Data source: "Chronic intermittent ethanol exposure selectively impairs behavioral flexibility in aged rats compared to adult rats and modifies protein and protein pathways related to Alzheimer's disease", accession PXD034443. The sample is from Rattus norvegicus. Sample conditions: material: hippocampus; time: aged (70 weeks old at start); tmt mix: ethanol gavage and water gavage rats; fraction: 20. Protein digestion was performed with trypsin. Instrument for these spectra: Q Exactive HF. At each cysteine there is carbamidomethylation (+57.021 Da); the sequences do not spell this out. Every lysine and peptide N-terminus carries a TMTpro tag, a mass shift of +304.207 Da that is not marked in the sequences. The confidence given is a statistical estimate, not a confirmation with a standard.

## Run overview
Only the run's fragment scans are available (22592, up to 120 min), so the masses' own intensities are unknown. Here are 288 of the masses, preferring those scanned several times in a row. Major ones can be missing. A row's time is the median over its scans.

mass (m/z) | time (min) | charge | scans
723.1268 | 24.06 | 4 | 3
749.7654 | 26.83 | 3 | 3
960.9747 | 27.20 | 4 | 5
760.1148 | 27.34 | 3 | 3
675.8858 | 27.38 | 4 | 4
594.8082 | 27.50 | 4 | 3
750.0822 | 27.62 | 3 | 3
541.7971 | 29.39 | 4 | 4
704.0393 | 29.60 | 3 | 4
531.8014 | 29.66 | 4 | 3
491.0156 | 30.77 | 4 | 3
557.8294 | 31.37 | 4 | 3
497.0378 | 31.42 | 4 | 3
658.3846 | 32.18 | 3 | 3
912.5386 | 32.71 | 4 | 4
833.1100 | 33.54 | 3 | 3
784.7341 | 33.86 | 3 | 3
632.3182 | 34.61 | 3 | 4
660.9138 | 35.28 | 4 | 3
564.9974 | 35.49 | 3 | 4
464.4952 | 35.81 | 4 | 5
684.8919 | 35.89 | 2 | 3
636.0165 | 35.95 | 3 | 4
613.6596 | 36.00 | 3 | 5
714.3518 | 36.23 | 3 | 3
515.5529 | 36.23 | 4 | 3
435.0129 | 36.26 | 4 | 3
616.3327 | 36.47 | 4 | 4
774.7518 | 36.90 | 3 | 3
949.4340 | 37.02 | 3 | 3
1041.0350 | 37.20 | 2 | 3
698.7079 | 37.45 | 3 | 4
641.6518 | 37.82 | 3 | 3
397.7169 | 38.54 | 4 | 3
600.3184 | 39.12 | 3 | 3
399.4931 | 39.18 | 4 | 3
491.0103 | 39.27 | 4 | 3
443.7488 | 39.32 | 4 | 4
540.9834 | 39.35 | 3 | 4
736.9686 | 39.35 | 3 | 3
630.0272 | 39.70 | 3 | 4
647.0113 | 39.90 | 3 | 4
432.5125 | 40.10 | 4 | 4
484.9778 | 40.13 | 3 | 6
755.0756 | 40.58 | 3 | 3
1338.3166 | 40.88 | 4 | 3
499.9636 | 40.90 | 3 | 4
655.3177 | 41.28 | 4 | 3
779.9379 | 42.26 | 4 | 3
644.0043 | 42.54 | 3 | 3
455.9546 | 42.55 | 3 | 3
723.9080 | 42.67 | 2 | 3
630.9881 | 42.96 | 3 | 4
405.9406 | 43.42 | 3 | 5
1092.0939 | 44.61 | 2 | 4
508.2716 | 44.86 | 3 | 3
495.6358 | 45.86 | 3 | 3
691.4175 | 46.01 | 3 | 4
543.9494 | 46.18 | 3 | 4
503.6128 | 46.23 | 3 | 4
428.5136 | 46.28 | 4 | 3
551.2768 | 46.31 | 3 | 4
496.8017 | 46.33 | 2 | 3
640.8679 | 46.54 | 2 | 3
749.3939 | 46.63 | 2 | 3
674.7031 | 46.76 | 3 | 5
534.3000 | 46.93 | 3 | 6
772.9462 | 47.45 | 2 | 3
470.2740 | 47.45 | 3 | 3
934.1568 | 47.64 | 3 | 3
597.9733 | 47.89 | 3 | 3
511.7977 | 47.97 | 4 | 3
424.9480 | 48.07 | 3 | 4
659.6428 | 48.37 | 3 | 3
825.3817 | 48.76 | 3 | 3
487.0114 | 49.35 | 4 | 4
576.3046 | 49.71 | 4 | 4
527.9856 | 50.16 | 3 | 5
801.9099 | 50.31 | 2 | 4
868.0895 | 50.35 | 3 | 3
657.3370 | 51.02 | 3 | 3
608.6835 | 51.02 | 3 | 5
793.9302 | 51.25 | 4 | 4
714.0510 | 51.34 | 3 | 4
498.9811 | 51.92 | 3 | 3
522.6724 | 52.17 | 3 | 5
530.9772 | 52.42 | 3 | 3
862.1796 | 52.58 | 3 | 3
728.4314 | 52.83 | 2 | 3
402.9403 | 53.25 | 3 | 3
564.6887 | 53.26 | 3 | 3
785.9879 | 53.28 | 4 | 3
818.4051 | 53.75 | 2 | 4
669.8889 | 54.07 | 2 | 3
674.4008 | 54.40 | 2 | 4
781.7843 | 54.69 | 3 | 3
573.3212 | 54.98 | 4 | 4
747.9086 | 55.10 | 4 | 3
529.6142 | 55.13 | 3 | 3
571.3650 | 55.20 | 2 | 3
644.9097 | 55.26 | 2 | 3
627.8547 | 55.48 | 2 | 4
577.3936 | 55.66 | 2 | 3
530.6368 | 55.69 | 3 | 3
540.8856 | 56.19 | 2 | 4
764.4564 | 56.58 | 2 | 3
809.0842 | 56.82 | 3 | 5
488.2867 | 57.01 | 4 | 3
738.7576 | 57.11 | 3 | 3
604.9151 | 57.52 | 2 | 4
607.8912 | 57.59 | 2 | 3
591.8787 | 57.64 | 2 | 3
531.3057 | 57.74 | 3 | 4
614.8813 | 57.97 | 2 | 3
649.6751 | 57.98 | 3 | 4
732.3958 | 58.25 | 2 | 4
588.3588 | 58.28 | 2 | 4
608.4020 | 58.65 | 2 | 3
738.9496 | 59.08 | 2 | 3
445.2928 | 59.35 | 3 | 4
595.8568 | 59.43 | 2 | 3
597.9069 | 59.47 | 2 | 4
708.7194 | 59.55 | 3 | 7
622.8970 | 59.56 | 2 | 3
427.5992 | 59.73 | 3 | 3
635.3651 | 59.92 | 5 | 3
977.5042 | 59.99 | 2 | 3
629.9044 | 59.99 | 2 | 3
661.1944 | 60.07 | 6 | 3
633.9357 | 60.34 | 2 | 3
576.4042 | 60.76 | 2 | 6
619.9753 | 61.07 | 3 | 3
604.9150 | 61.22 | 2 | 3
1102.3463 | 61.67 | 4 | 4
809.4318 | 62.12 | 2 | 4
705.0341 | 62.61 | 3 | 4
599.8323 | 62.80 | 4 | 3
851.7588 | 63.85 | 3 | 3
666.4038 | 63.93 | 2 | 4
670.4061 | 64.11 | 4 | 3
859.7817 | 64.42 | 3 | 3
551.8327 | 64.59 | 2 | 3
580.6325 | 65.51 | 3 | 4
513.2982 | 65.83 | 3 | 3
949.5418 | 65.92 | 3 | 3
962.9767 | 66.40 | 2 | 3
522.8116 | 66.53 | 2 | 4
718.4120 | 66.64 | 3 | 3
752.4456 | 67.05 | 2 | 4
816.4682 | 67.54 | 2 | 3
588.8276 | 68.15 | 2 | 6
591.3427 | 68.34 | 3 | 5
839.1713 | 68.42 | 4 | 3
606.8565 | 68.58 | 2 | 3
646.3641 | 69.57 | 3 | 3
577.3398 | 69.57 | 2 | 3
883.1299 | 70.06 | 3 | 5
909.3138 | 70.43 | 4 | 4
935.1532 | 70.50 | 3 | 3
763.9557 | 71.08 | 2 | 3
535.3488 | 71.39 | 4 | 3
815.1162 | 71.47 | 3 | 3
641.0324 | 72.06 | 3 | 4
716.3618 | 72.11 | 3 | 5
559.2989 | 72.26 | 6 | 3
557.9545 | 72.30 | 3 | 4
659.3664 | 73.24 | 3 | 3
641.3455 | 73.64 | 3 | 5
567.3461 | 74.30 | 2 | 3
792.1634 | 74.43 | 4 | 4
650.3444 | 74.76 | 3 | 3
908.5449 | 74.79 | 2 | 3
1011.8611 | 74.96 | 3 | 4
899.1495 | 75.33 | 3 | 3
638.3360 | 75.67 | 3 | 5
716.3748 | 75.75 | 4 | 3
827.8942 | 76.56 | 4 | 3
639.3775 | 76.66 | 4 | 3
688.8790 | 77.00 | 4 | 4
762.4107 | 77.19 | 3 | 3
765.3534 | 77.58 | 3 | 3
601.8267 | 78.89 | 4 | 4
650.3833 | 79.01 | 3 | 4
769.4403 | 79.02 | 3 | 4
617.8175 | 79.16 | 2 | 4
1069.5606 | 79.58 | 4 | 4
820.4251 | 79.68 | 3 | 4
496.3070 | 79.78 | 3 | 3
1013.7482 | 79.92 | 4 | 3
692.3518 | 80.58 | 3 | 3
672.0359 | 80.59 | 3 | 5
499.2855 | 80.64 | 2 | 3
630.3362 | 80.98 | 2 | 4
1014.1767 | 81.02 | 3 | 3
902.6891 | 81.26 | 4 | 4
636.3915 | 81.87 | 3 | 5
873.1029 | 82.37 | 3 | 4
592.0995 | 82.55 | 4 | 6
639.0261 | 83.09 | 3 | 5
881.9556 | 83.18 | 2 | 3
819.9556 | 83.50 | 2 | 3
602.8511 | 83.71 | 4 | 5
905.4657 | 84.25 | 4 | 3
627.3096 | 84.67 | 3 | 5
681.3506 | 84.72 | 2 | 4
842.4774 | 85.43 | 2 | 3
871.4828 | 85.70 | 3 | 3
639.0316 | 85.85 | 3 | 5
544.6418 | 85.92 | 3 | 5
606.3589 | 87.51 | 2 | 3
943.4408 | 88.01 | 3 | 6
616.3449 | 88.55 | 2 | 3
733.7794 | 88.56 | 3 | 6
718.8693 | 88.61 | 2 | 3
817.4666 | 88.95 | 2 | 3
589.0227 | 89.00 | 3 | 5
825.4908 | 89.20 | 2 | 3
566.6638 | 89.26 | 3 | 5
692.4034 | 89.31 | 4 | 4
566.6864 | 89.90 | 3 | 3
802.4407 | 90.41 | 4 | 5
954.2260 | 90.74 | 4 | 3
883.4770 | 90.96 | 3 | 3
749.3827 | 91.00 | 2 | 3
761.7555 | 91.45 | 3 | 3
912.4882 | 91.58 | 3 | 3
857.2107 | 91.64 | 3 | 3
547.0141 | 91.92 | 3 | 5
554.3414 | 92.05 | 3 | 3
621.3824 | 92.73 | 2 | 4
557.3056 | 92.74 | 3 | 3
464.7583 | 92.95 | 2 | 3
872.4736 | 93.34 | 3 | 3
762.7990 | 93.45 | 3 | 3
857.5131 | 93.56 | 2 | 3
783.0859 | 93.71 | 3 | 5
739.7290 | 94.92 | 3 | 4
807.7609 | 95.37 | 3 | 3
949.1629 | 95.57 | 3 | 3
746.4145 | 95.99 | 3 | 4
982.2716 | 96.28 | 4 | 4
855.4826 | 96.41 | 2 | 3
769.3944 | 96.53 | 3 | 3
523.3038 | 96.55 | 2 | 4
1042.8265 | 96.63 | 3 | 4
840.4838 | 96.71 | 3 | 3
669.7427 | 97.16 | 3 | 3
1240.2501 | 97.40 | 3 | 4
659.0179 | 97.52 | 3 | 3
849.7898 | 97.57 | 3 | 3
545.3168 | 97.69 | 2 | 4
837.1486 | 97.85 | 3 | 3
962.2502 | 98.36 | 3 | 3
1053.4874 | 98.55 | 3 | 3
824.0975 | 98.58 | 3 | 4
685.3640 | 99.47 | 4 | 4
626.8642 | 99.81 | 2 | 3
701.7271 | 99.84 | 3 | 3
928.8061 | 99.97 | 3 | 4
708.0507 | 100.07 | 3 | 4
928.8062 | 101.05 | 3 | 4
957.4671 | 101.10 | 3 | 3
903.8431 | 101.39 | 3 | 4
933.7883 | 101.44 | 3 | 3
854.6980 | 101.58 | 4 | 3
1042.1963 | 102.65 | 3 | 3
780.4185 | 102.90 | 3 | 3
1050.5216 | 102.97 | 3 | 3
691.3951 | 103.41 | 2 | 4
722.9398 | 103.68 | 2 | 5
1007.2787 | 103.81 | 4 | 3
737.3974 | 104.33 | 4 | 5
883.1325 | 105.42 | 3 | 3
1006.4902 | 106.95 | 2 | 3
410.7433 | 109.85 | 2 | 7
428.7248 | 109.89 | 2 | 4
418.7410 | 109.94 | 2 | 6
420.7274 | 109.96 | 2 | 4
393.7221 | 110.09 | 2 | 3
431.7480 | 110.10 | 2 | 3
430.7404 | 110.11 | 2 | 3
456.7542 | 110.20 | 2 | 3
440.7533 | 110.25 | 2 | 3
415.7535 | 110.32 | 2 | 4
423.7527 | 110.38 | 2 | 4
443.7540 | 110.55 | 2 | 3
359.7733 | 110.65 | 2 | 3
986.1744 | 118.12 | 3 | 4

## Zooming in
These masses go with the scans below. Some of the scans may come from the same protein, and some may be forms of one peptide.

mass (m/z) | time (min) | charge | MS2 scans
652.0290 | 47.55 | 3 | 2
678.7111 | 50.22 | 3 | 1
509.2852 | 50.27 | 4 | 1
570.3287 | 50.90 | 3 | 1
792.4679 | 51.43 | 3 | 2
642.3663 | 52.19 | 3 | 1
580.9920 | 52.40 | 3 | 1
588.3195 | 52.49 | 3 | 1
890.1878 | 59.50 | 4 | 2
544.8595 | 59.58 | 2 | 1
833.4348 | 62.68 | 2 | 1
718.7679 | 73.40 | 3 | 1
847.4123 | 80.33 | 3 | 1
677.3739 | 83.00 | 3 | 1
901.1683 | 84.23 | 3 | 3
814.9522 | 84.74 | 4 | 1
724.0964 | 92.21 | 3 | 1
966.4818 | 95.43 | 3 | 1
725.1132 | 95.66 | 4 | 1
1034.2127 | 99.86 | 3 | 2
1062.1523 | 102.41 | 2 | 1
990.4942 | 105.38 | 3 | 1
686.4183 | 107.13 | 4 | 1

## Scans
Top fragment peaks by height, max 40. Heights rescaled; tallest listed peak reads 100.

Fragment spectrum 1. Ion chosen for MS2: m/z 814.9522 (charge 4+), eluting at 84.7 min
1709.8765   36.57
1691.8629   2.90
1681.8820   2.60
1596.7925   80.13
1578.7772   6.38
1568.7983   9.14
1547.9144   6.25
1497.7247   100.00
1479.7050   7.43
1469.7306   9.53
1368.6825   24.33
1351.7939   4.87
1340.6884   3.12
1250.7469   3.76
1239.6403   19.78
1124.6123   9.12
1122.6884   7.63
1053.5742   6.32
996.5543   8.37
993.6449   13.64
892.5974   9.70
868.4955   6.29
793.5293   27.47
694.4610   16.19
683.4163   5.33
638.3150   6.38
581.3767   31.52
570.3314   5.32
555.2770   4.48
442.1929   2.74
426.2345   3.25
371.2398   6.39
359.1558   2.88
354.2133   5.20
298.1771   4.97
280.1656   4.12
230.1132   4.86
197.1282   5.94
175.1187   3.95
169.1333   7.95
Peaks accounted for: 169.1333: internal PV-CO | 175.1187: y1 | 197.1282: internal PV | 230.1132: internal TQ | 280.1656: internal PVT-H2O | 298.1771: internal PVT | 354.2133: y3-NH3 | 359.1558: internal TQE | 371.2398: y3 | 426.2345: b5-NH3(2+) | 555.2770: internal PVTQE | 570.3314: b2 | 581.3767: y5 | 683.4163: b3 | 694.4610: y6 | 793.5293: y7 | 868.4955: b5 | 892.5974: y8 | 993.6449: y9 | 996.5543: b6 | 1053.5742: b7 | 1122.6884: y10 | 1124.6123: b8 | 1239.6403: b9 | 1250.7469: y11 | 1340.6884: a10 | 1351.7939: y12 | 1368.6825: b10 | 1469.7306: a11 | 1479.7050: b11-H2O | 1497.7247: b11 | 1547.9144: y14 | 1568.7983: a12 | 1578.7772: b12-H2O | 1596.7925: b12 | 1681.8820: a13 | 1691.8629: b13-H2O | 1709.8765: b13
Top hit: QHLGQQGADEEVIPVTQETVVLPIPVR
Confidence: 0.99

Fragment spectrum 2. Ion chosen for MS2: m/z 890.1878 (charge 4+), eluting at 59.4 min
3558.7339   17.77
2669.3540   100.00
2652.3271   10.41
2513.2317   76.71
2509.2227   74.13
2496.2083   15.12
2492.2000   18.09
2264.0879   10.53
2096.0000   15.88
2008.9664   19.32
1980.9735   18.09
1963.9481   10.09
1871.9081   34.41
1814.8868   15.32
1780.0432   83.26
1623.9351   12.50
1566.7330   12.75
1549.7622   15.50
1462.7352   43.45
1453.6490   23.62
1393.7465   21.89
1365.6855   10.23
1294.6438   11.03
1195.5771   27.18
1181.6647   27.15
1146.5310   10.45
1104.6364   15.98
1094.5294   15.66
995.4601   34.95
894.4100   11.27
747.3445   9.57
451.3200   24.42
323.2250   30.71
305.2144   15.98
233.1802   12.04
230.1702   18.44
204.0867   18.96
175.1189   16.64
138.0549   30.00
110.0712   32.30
Peaks accounted for: 110.0712: immonium H | 175.1189: y1 | 305.2144: cleaved tag | 747.3445: y6 | 894.4100: y7 | 995.4601: y8 | 1094.5294: y9 | 1181.6647: b5 | 1195.5771: y10 | 1294.6438: y11 | 1365.6855: y12 | 1393.7465: b7 | 1462.7352: y13 | 1549.7622: y14 | 1814.8868: b10 | 1871.9081: b11 | 1980.9735: a12 | 2008.9664: b12 | 2096.0000: b13 | 2264.0879: b15
Top hit: EEGEKPDFCNGHSPAVTVTFVCPSER
Confidence: 0.99

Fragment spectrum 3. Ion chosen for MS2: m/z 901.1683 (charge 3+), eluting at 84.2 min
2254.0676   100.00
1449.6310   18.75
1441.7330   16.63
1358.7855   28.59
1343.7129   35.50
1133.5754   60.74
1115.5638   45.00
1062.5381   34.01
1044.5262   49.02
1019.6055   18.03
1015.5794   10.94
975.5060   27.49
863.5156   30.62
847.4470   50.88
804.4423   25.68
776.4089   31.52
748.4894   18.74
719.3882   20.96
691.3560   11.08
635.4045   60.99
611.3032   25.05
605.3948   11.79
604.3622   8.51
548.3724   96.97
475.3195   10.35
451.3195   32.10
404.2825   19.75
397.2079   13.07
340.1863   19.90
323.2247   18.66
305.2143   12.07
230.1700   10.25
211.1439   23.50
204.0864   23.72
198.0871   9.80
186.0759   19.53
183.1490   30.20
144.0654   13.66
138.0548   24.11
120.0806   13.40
Peaks accounted for: 183.1490: internal PL-CO | 211.1439: internal PL | 305.2143: cleaved tag | 340.1863: internal PLE | 397.2079: internal PLEG | 404.2825: b1 | 451.3195: y1 | 475.3195: b2 | 548.3724: y2 | 604.3622: b3 | 611.3032: internal PLEGVD | 635.4045: y3 | 719.3882: b4 | 748.4894: y4 | 776.4089: b5 | 847.4470: b6 | 863.5156: y5 | 975.5060: b7 | 1019.6055: y7 | 1044.5262: b8-H2O | 1062.5381: b8 | 1115.5638: b9-H2O | 1133.5754: b9 | 1343.7129: b11 | 1358.7855: y10
Top hit: VAEN[+0.9840]GAQSAPLPLEGVDISPK
Confidence: 0.99

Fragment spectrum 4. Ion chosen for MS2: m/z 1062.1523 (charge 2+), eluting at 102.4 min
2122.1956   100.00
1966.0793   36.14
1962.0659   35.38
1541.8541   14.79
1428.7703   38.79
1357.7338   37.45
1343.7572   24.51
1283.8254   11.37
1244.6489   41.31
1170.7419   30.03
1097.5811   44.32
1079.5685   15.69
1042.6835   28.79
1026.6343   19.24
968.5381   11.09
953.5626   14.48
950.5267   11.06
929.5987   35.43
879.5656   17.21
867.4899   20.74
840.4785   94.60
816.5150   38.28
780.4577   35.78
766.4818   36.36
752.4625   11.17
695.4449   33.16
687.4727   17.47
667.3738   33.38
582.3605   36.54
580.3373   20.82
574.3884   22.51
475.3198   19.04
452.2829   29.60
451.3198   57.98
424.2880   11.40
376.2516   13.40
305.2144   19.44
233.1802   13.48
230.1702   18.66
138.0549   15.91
Peaks accounted for: 305.2144: cleaved tag | 376.2516: b1 | 451.3198: y1 | 475.3198: b2 | 574.3884: b3 | 687.4727: b4 | 816.5150: b5 | 840.4785: y4 | 929.5987: b6 | 953.5626: y5 | 1042.6835: b7 | 1170.7419: b8 | 1283.8254: b9
Top hit: AVVLELLQIPYEK
Confidence: 0.99

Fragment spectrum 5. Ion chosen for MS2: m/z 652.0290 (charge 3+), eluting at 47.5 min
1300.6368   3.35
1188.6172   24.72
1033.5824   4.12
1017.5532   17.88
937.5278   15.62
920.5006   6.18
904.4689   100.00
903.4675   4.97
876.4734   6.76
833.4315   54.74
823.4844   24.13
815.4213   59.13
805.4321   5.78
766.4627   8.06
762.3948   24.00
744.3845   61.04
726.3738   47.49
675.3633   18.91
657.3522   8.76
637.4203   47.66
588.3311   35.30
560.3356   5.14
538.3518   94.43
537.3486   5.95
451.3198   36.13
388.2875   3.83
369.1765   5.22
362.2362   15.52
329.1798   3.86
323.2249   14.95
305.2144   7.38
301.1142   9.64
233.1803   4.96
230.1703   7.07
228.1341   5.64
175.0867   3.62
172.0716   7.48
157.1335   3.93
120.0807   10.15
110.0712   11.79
Peaks accounted for: 172.0716: internal NG | 228.1341: internal LN | 301.1142: internal NGE | 305.2144: cleaved tag | 362.2362: b1 | 451.3198: y1 | 538.3518: y2 | 560.3356: a3 | 588.3311: b3 | 637.4203: y3 | 657.3522: b4-H2O | 675.3633: b4 | 744.3845: b5-H2O | 762.3948: b5 | 766.4627: y4 | 805.4321: a6 | 815.4213: b6-H2O | 823.4844: y5 | 833.4315: b6 | 876.4734: a7 | 904.4689: b7 | 920.5006: y6-NH3 | 937.5278: y6 | 1017.5532: b8 | 1033.5824: y7-NH3 | 1188.6172: b10 | 1300.6368: b11-NH3
Top hit: GPESSAALNGEVSK
Confidence: 0.99

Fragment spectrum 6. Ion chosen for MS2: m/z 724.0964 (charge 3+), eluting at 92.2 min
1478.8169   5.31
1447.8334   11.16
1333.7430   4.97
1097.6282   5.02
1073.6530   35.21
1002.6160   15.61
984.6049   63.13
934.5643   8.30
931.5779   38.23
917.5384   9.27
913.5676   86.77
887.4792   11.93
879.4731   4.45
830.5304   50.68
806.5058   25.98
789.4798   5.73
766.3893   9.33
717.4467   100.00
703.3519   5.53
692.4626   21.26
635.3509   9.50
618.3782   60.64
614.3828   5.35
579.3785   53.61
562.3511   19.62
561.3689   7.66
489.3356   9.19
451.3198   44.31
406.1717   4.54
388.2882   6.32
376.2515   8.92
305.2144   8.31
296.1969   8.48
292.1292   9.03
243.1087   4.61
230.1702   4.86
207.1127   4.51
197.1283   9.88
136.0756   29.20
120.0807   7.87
Peaks accounted for: 136.0756: immonium Y | 243.1087: internal QN | 292.1292: internal YQ | 305.2144: cleaved tag | 376.2515: b1 | 406.1717: internal YQN | 451.3198: y1 | 489.3356: b2 | 561.3689: y2-H2O | 562.3511: y2-NH3 | 579.3785: y2 | 618.3782: b3 | 692.4626: y3 | 717.4467: b4 | 789.4798: y4-NH3 | 806.5058: y4 | 830.5304: b5 | 913.5676: b6-H2O | 917.5384: y5-NH3 | 931.5779: b6 | 934.5643: y5 | 984.6049: b7-H2O | 1002.6160: b7 | 1073.6530: b8 | 1097.6282: y6 | 1478.8169: b11
Top hit: ALEVLTAAYQNIQK
Confidence: 0.99
Looks chimeric with: AVCMLSNTTAIAEAWAR [z=3] - 635.3509: b3 | 703.3519: y6 | 766.3893: b4 | 879.4731: b5 | 887.4792: y8

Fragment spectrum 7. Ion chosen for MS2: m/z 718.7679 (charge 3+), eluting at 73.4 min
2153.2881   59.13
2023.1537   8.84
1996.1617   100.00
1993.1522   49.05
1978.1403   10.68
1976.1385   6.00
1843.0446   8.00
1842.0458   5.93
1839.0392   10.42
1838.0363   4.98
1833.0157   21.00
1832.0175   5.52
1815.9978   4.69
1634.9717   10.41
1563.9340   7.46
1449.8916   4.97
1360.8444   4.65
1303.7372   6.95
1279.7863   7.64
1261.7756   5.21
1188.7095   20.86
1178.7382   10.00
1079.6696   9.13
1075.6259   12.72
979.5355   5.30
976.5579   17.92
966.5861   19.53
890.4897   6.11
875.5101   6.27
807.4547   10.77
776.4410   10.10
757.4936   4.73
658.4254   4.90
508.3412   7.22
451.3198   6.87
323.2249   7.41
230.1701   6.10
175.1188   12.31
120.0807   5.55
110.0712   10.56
Peaks accounted for: 120.0807: immonium F | 175.1188: y1 | 776.4410: y7 | 875.5101: y8 | 966.5861: b3 | 976.5579: y9 | 1075.6259: y10 | 1079.6696: b4 | 1178.7382: b5 | 1188.7095: y11 | 1261.7756: b6-H2O | 1279.7863: b6 | 1303.7372: y12 | 1360.8444: b7-H2O | 1449.8916: b8 | 1563.9340: b9 | 1634.9717: b10
Top hit: NKDIVTVANAVFVR
Confidence: 0.99

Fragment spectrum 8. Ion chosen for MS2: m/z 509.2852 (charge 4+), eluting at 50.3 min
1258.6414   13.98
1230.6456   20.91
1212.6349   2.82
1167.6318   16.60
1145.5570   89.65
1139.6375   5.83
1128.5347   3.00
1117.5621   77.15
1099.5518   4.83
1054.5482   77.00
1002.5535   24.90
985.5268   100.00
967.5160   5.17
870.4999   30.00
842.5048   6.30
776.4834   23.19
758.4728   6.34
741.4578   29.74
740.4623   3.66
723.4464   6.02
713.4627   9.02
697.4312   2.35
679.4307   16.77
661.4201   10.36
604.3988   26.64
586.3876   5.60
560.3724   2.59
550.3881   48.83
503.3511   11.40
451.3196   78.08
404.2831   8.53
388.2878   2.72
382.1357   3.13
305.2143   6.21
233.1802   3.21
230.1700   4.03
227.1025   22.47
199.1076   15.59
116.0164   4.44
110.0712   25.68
Peaks accounted for: 110.0712: immonium H | 199.1076: internal PE-CO | 227.1025: internal PE | 305.2143: cleaved tag | 382.1357: internal HED | 404.2831: b1 | 451.3196: y1 | 503.3511: b2 | 550.3881: y2 | 586.3876: b3-H2O | 604.3988: b3 | 661.4201: y3-H2O | 679.4307: y3 | 713.4627: a4 | 723.4464: b4-H2O | 741.4578: b4 | 758.4728: y4-H2O | 776.4834: y4 | 842.5048: a5 | 870.4999: b5 | 967.5160: b6-H2O | 985.5268: b6 | 1117.5621: a7 | 1145.5570: b7 | 1230.6456: a8 | 1258.6414: b8
Top hit: VVTHEDCIPEVK
Confidence: 0.99

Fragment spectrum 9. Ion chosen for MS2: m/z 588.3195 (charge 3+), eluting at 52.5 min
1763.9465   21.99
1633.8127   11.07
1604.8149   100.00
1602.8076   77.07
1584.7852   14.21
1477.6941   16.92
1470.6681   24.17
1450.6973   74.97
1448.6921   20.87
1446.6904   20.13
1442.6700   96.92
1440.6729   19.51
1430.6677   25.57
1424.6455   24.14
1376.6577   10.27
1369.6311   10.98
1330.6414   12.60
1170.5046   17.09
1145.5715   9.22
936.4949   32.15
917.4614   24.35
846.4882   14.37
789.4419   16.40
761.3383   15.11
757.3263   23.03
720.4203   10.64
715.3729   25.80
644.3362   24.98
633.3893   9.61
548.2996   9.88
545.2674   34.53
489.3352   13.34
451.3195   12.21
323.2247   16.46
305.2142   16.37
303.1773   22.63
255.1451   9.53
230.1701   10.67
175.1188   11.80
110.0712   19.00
Peaks accounted for: 305.2142: cleaved tag | 451.3195: y1 | 489.3352: b2 | 846.4882: b5 | 917.4614: y5 | 1145.5715: y7
Top hit: ALELDSNNEK plus a sodium ion in place of a proton (+21.982 Da), site not determined
Confidence: 0.40

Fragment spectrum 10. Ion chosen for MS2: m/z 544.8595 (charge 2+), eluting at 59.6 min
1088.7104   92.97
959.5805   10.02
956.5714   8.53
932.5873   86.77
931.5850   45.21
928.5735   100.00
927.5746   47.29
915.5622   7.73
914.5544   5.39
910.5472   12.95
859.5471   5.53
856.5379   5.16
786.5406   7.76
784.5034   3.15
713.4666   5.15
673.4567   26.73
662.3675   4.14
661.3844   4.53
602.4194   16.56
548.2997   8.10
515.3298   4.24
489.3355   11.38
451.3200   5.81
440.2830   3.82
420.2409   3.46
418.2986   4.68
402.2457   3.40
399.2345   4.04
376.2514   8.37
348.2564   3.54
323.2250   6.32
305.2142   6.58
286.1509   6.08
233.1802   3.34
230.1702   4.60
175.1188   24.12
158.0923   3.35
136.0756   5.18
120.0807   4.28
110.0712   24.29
Peaks accounted for: 158.0923: y1-NH3 | 175.1188: y1 | 286.1509: y2-NH3 | 305.2142: cleaved tag | 348.2564: a1 | 376.2514: b1 | 399.2345: y3-NH3 | 489.3355: b2 | 602.4194: b3 | 673.4567: b4 | 713.4666: y6 | 786.5406: b5 | 1088.7104: p
Top hit: ALLALQR
Confidence: 0.99

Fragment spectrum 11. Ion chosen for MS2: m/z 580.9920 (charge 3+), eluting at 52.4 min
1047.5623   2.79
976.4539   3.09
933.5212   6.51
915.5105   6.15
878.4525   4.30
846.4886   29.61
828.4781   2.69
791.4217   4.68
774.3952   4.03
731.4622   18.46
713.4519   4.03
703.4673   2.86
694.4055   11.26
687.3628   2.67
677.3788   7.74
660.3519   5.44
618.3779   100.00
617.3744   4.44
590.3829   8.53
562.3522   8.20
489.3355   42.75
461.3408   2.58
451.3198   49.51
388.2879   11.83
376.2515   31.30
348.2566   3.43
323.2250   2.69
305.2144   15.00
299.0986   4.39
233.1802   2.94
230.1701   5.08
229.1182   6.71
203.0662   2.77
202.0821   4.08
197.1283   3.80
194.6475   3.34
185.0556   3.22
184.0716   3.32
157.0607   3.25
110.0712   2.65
Peaks accounted for: 184.0716: internal SN-H2O | 185.0556: internal DS-H2O | 202.0821: internal SN | 203.0662: internal DS | 229.1182: internal LD | 305.2144: cleaved tag | 348.2566: a1 | 376.2515: b1 | 451.3198: y1 | 461.3408: a2 | 489.3355: b2 | 562.3522: y2-H2O | 590.3829: a3 | 618.3779: b3 | 677.3788: y3-NH3 | 694.4055: y3 | 703.4673: a4 | 713.4519: b4-H2O | 731.4622: b4 | 791.4217: y4-NH3 | 828.4781: b5-H2O | 846.4886: b5 | 878.4525: y5-NH3 | 915.5105: b6-H2O | 933.5212: b6 | 1047.5623: b7
Top hit: ALELDSNNEK
Confidence: 0.99

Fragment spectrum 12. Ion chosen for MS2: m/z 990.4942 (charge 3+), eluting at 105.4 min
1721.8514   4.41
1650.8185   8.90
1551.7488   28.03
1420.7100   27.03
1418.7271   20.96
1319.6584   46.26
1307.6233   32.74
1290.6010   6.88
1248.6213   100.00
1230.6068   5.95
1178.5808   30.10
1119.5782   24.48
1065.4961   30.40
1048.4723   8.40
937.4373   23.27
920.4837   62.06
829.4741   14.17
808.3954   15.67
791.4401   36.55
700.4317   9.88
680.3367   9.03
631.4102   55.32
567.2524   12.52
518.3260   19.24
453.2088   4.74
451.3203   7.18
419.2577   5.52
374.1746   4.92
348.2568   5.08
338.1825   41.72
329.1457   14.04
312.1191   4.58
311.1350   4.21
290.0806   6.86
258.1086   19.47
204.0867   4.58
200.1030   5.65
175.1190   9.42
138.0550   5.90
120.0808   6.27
Peaks accounted for: 175.1190: y1 | 200.1030: internal AQ | 258.1086: internal QE | 290.0806: internal CE | 311.1350: internal EAQ-H2O | 329.1457: internal EAQ | 338.1825: y2 | 374.1746: internal MLE | 419.2577: b1 | 453.2088: y3 | 518.3260: b2 | 567.2524: y4 | 631.4102: b3 | 680.3367: y5 | 791.4401: b4 | 808.3954: y6 | 920.4837: b5 | 937.4373: y7 | 1048.4723: y8-NH3 | 1065.4961: y8 | 1119.5782: b7 | 1178.5808: y9 | 1230.6068: b8-H2O | 1248.6213: b8 | 1290.6010: y10-NH3 | 1307.6233: y10 | 1319.6584: b9 | 1418.7271: b10 | 1420.7100: y11 | 1551.7488: y12 | 1650.8185: y13 | 1721.8514: y14
Top hit: NVLCEAQEAVMLEIQEQINDYR
Confidence: 0.99

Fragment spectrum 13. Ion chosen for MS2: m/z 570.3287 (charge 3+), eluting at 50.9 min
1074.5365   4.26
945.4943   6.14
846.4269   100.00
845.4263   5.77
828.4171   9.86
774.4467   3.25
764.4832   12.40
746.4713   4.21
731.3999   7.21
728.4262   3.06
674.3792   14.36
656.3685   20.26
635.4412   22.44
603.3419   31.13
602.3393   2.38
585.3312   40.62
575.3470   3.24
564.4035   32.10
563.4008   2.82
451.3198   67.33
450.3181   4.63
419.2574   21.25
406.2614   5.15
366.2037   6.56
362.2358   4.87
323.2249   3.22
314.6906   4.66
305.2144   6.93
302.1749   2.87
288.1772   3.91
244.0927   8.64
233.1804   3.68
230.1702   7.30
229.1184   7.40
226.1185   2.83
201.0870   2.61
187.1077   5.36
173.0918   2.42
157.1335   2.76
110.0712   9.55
Peaks accounted for: 173.0918: internal EA-CO | 201.0870: internal EA | 229.1184: internal VE | 244.0927: internal AGD | 305.2144: cleaved tag | 362.2358: b1 | 419.2574: b2 | 451.3198: y1 | 564.4035: y2 | 575.3470: a4 | 585.3312: b4-H2O | 603.3419: b4 | 635.4412: y3 | 656.3685: b5-H2O | 674.3792: b5 | 731.3999: b6 | 746.4713: y4-H2O | 764.4832: y4 | 828.4171: b7-H2O | 846.4269: b7 | 945.4943: b8 | 1074.5365: b9
Top hit: GGPSAGDVEAIK
Confidence: 0.99

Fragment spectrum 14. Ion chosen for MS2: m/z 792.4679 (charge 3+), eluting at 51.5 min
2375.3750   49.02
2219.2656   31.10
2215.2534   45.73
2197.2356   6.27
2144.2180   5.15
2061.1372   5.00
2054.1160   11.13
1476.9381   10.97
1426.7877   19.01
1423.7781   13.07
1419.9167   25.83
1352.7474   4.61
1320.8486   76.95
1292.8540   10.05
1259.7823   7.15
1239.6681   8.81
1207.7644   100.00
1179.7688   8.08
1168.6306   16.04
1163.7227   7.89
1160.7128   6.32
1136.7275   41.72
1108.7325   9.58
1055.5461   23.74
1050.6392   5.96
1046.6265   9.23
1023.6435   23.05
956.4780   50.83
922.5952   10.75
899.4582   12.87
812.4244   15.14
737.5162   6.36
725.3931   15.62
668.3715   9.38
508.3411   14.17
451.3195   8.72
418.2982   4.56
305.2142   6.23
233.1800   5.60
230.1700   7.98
Peaks accounted for: 305.2142: cleaved tag | 451.3195: y1 | 508.3411: y2 | 668.3715: y3 | 725.3931: y4 | 737.5162: b1 | 812.4244: y5 | 899.4582: y6 | 922.5952: b3 | 956.4780: y7 | 1023.6435: b4 | 1055.5461: y8 | 1108.7325: a5 | 1136.7275: b5 | 1168.6306: y9 | 1179.7688: a6 | 1207.7644: b6 | 1239.6681: y10 | 1292.8540: a7 | 1320.8486: b7 | 1352.7474: y11 | 1419.9167: b8 | 1476.9381: b9 | 2375.3750: p
Top hit: KGQTLALVGSSGCGK
Confidence: 0.99

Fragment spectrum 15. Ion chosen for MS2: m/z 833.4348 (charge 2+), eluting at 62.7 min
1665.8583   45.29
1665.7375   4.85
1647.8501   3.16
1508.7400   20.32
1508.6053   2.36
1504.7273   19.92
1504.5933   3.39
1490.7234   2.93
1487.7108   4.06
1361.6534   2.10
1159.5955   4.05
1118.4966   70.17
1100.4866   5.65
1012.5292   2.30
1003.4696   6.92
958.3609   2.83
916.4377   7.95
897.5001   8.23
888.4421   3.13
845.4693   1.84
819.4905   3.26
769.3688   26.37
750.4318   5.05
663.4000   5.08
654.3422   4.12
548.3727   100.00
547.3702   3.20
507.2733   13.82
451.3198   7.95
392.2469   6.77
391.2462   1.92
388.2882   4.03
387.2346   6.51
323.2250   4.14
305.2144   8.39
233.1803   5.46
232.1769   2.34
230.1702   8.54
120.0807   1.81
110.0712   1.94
Peaks accounted for: 120.0807: immonium F | 305.2144: cleaved tag | 392.2469: b1 | 451.3198: y1 | 507.2733: b2 | 548.3727: y2 | 654.3422: b3 | 663.4000: y3 | 750.4318: y4 | 769.3688: b4 | 888.4421: a5 | 897.5001: y5 | 916.4377: b5 | 1003.4696: b6 | 1012.5292: y6 | 1100.4866: b7-H2O | 1118.4966: b7 | 1159.5955: y7 | 1665.8583: p
Top hit: SDFDFSDPK
Confidence: 0.99

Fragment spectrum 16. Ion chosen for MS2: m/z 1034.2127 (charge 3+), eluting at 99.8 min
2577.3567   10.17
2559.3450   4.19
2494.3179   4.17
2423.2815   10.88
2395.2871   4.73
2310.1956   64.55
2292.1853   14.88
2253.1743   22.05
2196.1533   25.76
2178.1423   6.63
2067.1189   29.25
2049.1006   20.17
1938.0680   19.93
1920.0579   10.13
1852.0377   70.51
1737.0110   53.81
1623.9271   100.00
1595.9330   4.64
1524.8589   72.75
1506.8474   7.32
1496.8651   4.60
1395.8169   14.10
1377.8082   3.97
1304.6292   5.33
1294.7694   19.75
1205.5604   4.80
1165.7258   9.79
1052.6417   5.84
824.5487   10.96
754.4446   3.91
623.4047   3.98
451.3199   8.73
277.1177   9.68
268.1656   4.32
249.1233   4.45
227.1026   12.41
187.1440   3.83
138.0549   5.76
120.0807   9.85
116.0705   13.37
Peaks accounted for: 116.0705: y1 | 120.0807: immonium F | 227.1026: y2-H2O | 249.1233: internal FE-CO | 277.1177: internal FE | 824.5487: b2 | 1052.6417: b4 | 1165.7258: b5 | 1294.7694: b6 | 1377.8082: b7-H2O | 1395.8169: b7 | 1496.8651: a8 | 1506.8474: b8-H2O | 1524.8589: b8 | 1595.9330: a9 | 1623.9271: b9 | 1737.0110: b10 | 1852.0377: b11
Top hit: SKPMLETEVLDSEEGGLATIFEP
Confidence: 0.90

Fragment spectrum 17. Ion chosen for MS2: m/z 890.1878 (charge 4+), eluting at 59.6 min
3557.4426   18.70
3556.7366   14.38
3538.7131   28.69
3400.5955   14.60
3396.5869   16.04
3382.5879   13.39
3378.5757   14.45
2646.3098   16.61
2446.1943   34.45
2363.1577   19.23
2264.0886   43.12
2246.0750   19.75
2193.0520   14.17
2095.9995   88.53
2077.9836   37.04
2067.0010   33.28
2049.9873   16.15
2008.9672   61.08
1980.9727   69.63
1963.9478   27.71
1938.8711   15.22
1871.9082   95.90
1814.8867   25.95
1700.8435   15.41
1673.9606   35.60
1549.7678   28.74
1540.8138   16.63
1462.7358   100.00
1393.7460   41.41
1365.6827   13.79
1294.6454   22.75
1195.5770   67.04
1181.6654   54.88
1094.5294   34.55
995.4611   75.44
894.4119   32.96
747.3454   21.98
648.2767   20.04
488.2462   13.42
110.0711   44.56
Same precursor as scan 2 and at about the same time. Shared peaks include that scan's y7, y8, y9, y10, y11, y12, y13 and y14.
Peaks accounted for: 110.0711: immonium H | 488.2462: y4 | 648.2767: y5 | 747.3454: y6 | 894.4119: y7 | 995.4611: y8 | 1094.5294: y9 | 1181.6654: b5 | 1195.5770: y10 | 1294.6454: y11 | 1365.6827: y12 | 1393.7460: b7 | 1462.7358: y13 | 1540.8138: b8 | 1549.7678: y14 | 1700.8435: b9 | 1814.8867: b10 | 1871.9082: b11 | 1980.9727: a12 | 2008.9672: b12 | 2077.9836: b13-H2O | 2095.9995: b13 | 2193.0520: b14 | 2246.0750: b15-H2O | 2264.0886: b15 | 2363.1577: b16 | 2446.1943: b17-H2O | 2646.3098: b19-H2O
Top hit: EEGEKPDFCNGHSPAVTVTFVCPSER
Confidence: 0.99

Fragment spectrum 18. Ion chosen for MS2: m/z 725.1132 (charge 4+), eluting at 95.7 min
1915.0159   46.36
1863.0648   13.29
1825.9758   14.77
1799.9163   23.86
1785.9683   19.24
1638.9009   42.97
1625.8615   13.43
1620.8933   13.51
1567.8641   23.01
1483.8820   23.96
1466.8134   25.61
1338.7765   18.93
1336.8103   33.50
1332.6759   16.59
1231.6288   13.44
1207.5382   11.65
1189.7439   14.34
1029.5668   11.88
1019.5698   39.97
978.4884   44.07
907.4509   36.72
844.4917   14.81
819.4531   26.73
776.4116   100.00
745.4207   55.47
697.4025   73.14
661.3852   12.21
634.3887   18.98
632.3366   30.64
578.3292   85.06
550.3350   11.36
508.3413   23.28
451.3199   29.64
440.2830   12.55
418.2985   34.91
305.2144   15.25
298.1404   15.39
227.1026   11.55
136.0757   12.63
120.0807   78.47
Peaks accounted for: 305.2144: cleaved tag | 418.2985: b1 | 632.3366: y5 | 661.3852: b3 | 745.4207: y6 | 776.4116: b4 | 844.4917: y7 | 907.4509: b5 | 978.4884: b6 | 1029.5668: y9 | 1207.5382: b8-H2O | 1231.6288: y11 | 1332.6759: y12
Top hit: LNEDMACSVAGITSDANVLTNELR
Confidence: 0.90

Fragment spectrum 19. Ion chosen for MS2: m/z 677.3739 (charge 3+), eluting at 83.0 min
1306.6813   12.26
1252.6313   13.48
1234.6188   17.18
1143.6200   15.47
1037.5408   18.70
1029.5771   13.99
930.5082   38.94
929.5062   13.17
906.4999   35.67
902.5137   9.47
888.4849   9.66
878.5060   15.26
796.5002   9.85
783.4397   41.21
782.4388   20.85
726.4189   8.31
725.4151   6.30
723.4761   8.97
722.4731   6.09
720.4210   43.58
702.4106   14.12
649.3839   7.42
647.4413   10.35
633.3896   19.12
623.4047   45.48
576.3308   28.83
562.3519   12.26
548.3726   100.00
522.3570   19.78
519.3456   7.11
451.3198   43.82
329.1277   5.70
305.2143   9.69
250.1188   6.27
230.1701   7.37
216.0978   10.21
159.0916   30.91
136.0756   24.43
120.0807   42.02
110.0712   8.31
Peaks accounted for: 159.0916: immonium W | 216.0978: internal NT | 305.2143: cleaved tag | 451.3198: y1 | 519.3456: b2 | 548.3726: y2 | 633.3896: b3 | 647.4413: y3 | 702.4106: b4-H2O | 720.4210: b4 | 878.5060: a5 | 888.4849: b5-H2O | 906.4999: b5 | 1037.5408: b6 | 1234.6188: b8-H2O | 1252.6313: b8
Top hit: TINSWMNTMVPK
Confidence: 0.99

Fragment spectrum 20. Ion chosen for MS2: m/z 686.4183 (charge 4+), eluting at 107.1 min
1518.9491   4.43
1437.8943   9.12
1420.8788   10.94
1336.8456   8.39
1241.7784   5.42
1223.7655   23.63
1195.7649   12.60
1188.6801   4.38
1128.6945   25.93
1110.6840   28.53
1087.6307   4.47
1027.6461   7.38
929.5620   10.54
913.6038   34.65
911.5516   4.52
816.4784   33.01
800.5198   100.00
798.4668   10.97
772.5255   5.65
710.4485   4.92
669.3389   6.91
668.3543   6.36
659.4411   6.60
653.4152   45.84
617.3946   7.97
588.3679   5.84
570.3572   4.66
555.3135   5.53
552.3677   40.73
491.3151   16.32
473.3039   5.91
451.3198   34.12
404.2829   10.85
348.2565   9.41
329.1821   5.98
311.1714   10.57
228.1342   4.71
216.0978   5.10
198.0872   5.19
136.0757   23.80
Peaks accounted for: 136.0757: immonium Y | 198.0872: internal NT-H2O | 216.0978: internal NT | 228.1342: internal IN | 311.1714: internal INT-H2O | 329.1821: internal INT | 404.2829: b1 | 451.3198: y1 | 473.3039: b2-H2O | 491.3151: b2 | 552.3677: y2 | 570.3572: b3-H2O | 588.3679: b3 | 653.4152: y3 | 772.5255: a5 | 798.4668: y4-H2O | 800.5198: b5 | 816.4784: y4 | 911.5516: y5-H2O | 913.6038: b6 | 929.5620: y5 | 1027.6461: b7 | 1087.6307: y7 | 1110.6840: b8-H2O | 1128.6945: b8 | 1188.6801: y8 | 1223.7655: b9-H2O | 1241.7784: b9 | 1336.8456: b10-H2O | 1437.8943: b11-H2O
Top hit: VSPVIINTIITVTSALYTTK
Confidence: 0.99

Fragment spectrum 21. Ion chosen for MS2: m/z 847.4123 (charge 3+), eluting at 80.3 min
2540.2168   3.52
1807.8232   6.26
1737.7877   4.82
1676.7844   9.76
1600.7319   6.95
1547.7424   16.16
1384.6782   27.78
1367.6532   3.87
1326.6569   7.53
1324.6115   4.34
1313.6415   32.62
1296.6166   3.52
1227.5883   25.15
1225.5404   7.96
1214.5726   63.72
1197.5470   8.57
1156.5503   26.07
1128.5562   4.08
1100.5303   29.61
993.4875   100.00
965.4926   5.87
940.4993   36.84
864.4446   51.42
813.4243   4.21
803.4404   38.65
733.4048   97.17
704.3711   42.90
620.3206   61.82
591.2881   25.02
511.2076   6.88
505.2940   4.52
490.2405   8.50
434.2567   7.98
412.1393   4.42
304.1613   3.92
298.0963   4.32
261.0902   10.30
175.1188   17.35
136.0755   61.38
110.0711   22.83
Peaks accounted for: 110.0711: immonium H | 136.0755: immonium Y | 175.1188: y1 | 261.0902: internal ME | 298.0963: internal CH | 304.1613: y2 | 412.1393: internal NCH | 434.2567: b1 | 490.2405: y3 | 505.2940: b2 | 511.2076: internal VNCH | 591.2881: y4 | 620.3206: b3 | 704.3711: y5 | 733.4048: b4 | 803.4404: y6 | 864.4446: b5 | 940.4993: y7 | 965.4926: a6 | 993.4875: b6 | 1100.5303: y8 | 1128.5562: a7 | 1156.5503: b7 | 1197.5470: y9-NH3 | 1214.5726: y9 | 1227.5883: b8 | 1296.6166: y10-NH3 | 1313.6415: y10 | 1326.6569: b9 | 1367.6532: y11-NH3 | 1384.6782: y11 | 1547.7424: y12 | 1600.7319: b11 | 1676.7844: y13 | 1737.7877: b12 | 1807.8232: y14 | 2540.2168: p
Top hit: EADIMEYAVNCHVITWER
Confidence: 0.99

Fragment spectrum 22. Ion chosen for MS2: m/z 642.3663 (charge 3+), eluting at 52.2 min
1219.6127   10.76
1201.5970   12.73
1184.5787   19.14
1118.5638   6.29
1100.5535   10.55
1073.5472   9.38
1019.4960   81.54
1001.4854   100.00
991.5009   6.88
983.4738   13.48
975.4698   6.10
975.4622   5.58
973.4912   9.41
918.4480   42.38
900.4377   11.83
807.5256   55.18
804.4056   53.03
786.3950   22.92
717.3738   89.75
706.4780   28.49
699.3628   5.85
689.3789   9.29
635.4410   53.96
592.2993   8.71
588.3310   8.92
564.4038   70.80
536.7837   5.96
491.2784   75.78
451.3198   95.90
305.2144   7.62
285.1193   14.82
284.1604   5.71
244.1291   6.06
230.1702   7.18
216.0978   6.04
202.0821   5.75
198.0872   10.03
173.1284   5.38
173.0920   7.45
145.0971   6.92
Peaks accounted for: 145.0971: internal TA-CO | 173.0920: internal TA | 198.0872: internal NT-H2O | 202.0821: internal SN | 216.0978: internal NT | 244.1291: internal TAA | 305.2144: cleaved tag | 451.3198: y1 | 491.2784: b2 | 564.4038: y2 | 588.3310: b3 | 635.4410: y3 | 689.3789: a4 | 699.3628: b4-H2O | 706.4780: y4 | 717.3738: b4 | 786.3950: b5-H2O | 804.4056: b5 | 807.5256: y5 | 900.4377: b6-H2O | 918.4480: b6 | 991.5009: a7 | 1001.4854: b7-H2O | 1019.4960: b7 | 1100.5535: b8-H2O | 1118.5638: b8 | 1201.5970: b9-H2O | 1219.6127: b9
Top hit: GEPESNTVTAAIK
Confidence: 0.99

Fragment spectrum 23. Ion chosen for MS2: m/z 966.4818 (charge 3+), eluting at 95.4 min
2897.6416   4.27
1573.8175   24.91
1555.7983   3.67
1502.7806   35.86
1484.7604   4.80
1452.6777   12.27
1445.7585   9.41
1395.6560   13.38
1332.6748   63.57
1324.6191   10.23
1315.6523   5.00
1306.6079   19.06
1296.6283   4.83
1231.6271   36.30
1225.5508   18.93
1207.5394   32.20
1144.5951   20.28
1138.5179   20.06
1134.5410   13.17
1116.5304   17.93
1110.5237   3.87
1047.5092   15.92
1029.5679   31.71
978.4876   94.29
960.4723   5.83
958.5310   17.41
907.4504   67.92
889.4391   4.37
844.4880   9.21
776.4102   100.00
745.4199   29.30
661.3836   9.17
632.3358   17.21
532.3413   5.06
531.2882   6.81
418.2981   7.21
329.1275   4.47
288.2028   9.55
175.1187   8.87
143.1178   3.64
Same neutral mass as scan 18, in a different charge state and at about the same time. The peaks in common include scan 18's b5, b6, y5, y6, y7, y9, y11 and y12.
Peaks accounted for: 175.1187: y1 | 288.2028: y2 | 418.2981: b1 | 531.2882: y4 | 532.3413: b2 | 632.3358: y5 | 661.3836: b3 | 745.4199: y6 | 776.4102: b4 | 844.4880: y7 | 889.4391: b5-H2O | 907.4504: b5 | 958.5310: y8 | 960.4723: y18(2+) | 978.4876: b6 | 1029.5679: y9 | 1110.5237: y21-NH3(2+) | 1138.5179: b7 | 1144.5951: y10 | 1207.5394: b8-H2O | 1225.5508: b8 | 1231.6271: y11 | 1296.6283: a9 | 1306.6079: b9-H2O | 1315.6523: y12-NH3 | 1324.6191: b9 | 1332.6748: y12 | 1395.6560: b10 | 1445.7585: y13 | 1452.6777: b11 | 1484.7604: y14-H2O | 1502.7806: y14 | 1555.7983: y15-H2O | 1573.8175: y15
Top hit: LNEDMACSVAGITSDANVLTNELR
Confidence: 0.99

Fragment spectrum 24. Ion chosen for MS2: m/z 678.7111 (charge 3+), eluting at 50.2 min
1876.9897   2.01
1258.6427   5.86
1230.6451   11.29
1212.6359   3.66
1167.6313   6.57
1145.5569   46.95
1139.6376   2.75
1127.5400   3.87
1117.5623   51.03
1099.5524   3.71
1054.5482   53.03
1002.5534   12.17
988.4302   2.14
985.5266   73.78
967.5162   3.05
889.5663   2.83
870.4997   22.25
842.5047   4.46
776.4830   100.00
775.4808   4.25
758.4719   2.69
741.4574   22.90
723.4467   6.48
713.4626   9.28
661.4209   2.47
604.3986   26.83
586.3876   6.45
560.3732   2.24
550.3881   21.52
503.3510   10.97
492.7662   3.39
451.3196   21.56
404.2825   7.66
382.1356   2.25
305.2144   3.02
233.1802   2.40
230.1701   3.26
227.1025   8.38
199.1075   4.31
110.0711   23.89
Same neutral mass as scan 8, at another charge and at about the same time. Shared peaks include that scan's b4, b5, b6, b7, b8, y1, y2 and y4.
Peaks accounted for: 110.0711: immonium H | 199.1075: internal PE-CO | 227.1025: internal PE | 305.2144: cleaved tag | 382.1356: internal HED | 404.2825: b1 | 451.3196: y1 | 503.3510: b2 | 550.3881: y2 | 586.3876: b3-H2O | 604.3986: b3 | 661.4209: y3-H2O | 713.4626: a4 | 723.4467: b4-H2O | 741.4574: b4 | 758.4719: y4-H2O | 776.4830: y4 | 842.5047: a5 | 870.4997: b5 | 889.5663: y5 | 967.5162: b6-H2O | 985.5266: b6 | 1117.5623: a7 | 1127.5400: b7-H2O | 1145.5569: b7 | 1230.6451: a8 | 1258.6427: b8
Top hit: VVTHEDCIPEVK
Confidence: 0.99

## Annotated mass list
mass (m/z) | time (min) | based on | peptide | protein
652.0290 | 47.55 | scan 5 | GPESSAALNGEVSK | RIKEN cDNA D430041D05 gene like (A0A8I6GJS5)
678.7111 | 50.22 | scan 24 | VVTHEDCIPEVK | Itpr1
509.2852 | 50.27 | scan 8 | VVTHEDCIPEVK | Itpr1
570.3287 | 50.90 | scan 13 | GGPSAGDVEAIK | Snrpa1
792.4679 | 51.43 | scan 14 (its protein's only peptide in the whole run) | KGQTLALVGSSGCGK | Abcb1a (rests on one peptide)
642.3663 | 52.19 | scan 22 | GEPESNTVTAAIK | Vps13a
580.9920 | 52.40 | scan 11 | ALELDSNNEK | Fkbp4
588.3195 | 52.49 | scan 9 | ALELDSNNEK with a sodium ion in place of a proton (+21.982 Da) (unlocalised) (only a guess) | Fkbp4, if the peptide is right
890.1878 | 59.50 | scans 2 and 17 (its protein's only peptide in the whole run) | EEGEKPDFCNGHSPAVTVTFVCPSER | Igf2r (rests on one peptide)
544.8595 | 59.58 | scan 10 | ALLALQR | Ttc7b
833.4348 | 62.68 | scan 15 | SDFDFSDPK | Vps13a
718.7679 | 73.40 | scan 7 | NKDIVTVANAVFVR | Serpine2
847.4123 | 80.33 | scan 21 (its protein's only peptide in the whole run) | EADIMEYAVNCHVITWER | Ptdss1 (rests on one peptide)
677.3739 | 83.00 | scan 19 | TINSWMNTMVPK | Serpine2
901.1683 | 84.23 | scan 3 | VAEN[+0.9840]GAQSAPLPLEGVDISPK | Fkbp4
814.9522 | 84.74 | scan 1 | QHLGQQGADEEVIPVTQETVVLPIPVR | RIKEN cDNA D430041D05 gene like (A0A8I6GJS5)
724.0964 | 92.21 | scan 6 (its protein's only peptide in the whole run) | ALEVLTAAYQNIQK | Cibar1 (rests on one peptide)
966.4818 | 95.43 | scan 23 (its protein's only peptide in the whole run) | LNEDMACSVAGITSDANVLTNELR | Psma4 (rests on one peptide)
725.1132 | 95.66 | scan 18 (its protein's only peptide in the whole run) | LNEDMACSVAGITSDANVLTNELR | Psma4 (rests on one peptide)
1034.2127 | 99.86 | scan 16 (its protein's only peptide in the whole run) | SKPMLETEVLDSEEGGLATIFEP | Xpo5 (rests on one peptide)
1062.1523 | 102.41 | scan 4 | AVVLELLQIPYEK | Itpr1
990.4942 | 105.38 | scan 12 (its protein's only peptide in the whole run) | NVLCEAQEAVMLEIQEQINDYR | Arhgef11 (rests on one peptide)
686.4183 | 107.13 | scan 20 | VSPVIINTIITVTSALYTTK | Vps13a

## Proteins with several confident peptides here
- Scans 1 and 5: 2 peptides of RIKEN cDNA D430041D05 gene like (G2, A0A8I6GJS5). These scans cover residues 1534-1560 and 1679-1692 of its 2148 residues.
- Scans 3 and 11: 2 peptides of Peptidyl-prolyl cis-trans isomerase FKBP4 (Fkbp4, Q9QVC8). These scans cover residues 8-28 and 345-354 of its 458 residues. Scan 9 may belong here too.
- Scans 4, 8 and 24: 2 peptides of Inositol 1,4,5-trisphosphate-gated calcium channel ITPR1 (Itpr1, P29994). These scans cover residues 1212-1224 and 1409-1420 of its 2750 residues.
- Scans 7 and 19: 2 peptides of Glia-derived nexin (Serpine2, P07092). These scans cover residues 104-117 and 276-287 of its 397 residues.
- Scans 15, 20 and 22: 3 peptides of Vacuolar protein sorting 13 homolog A (Vps13a, A0A8I5ZVN0). These scans cover residues 268-276, 1582-1594 and 1646-1665 of its 3456 residues.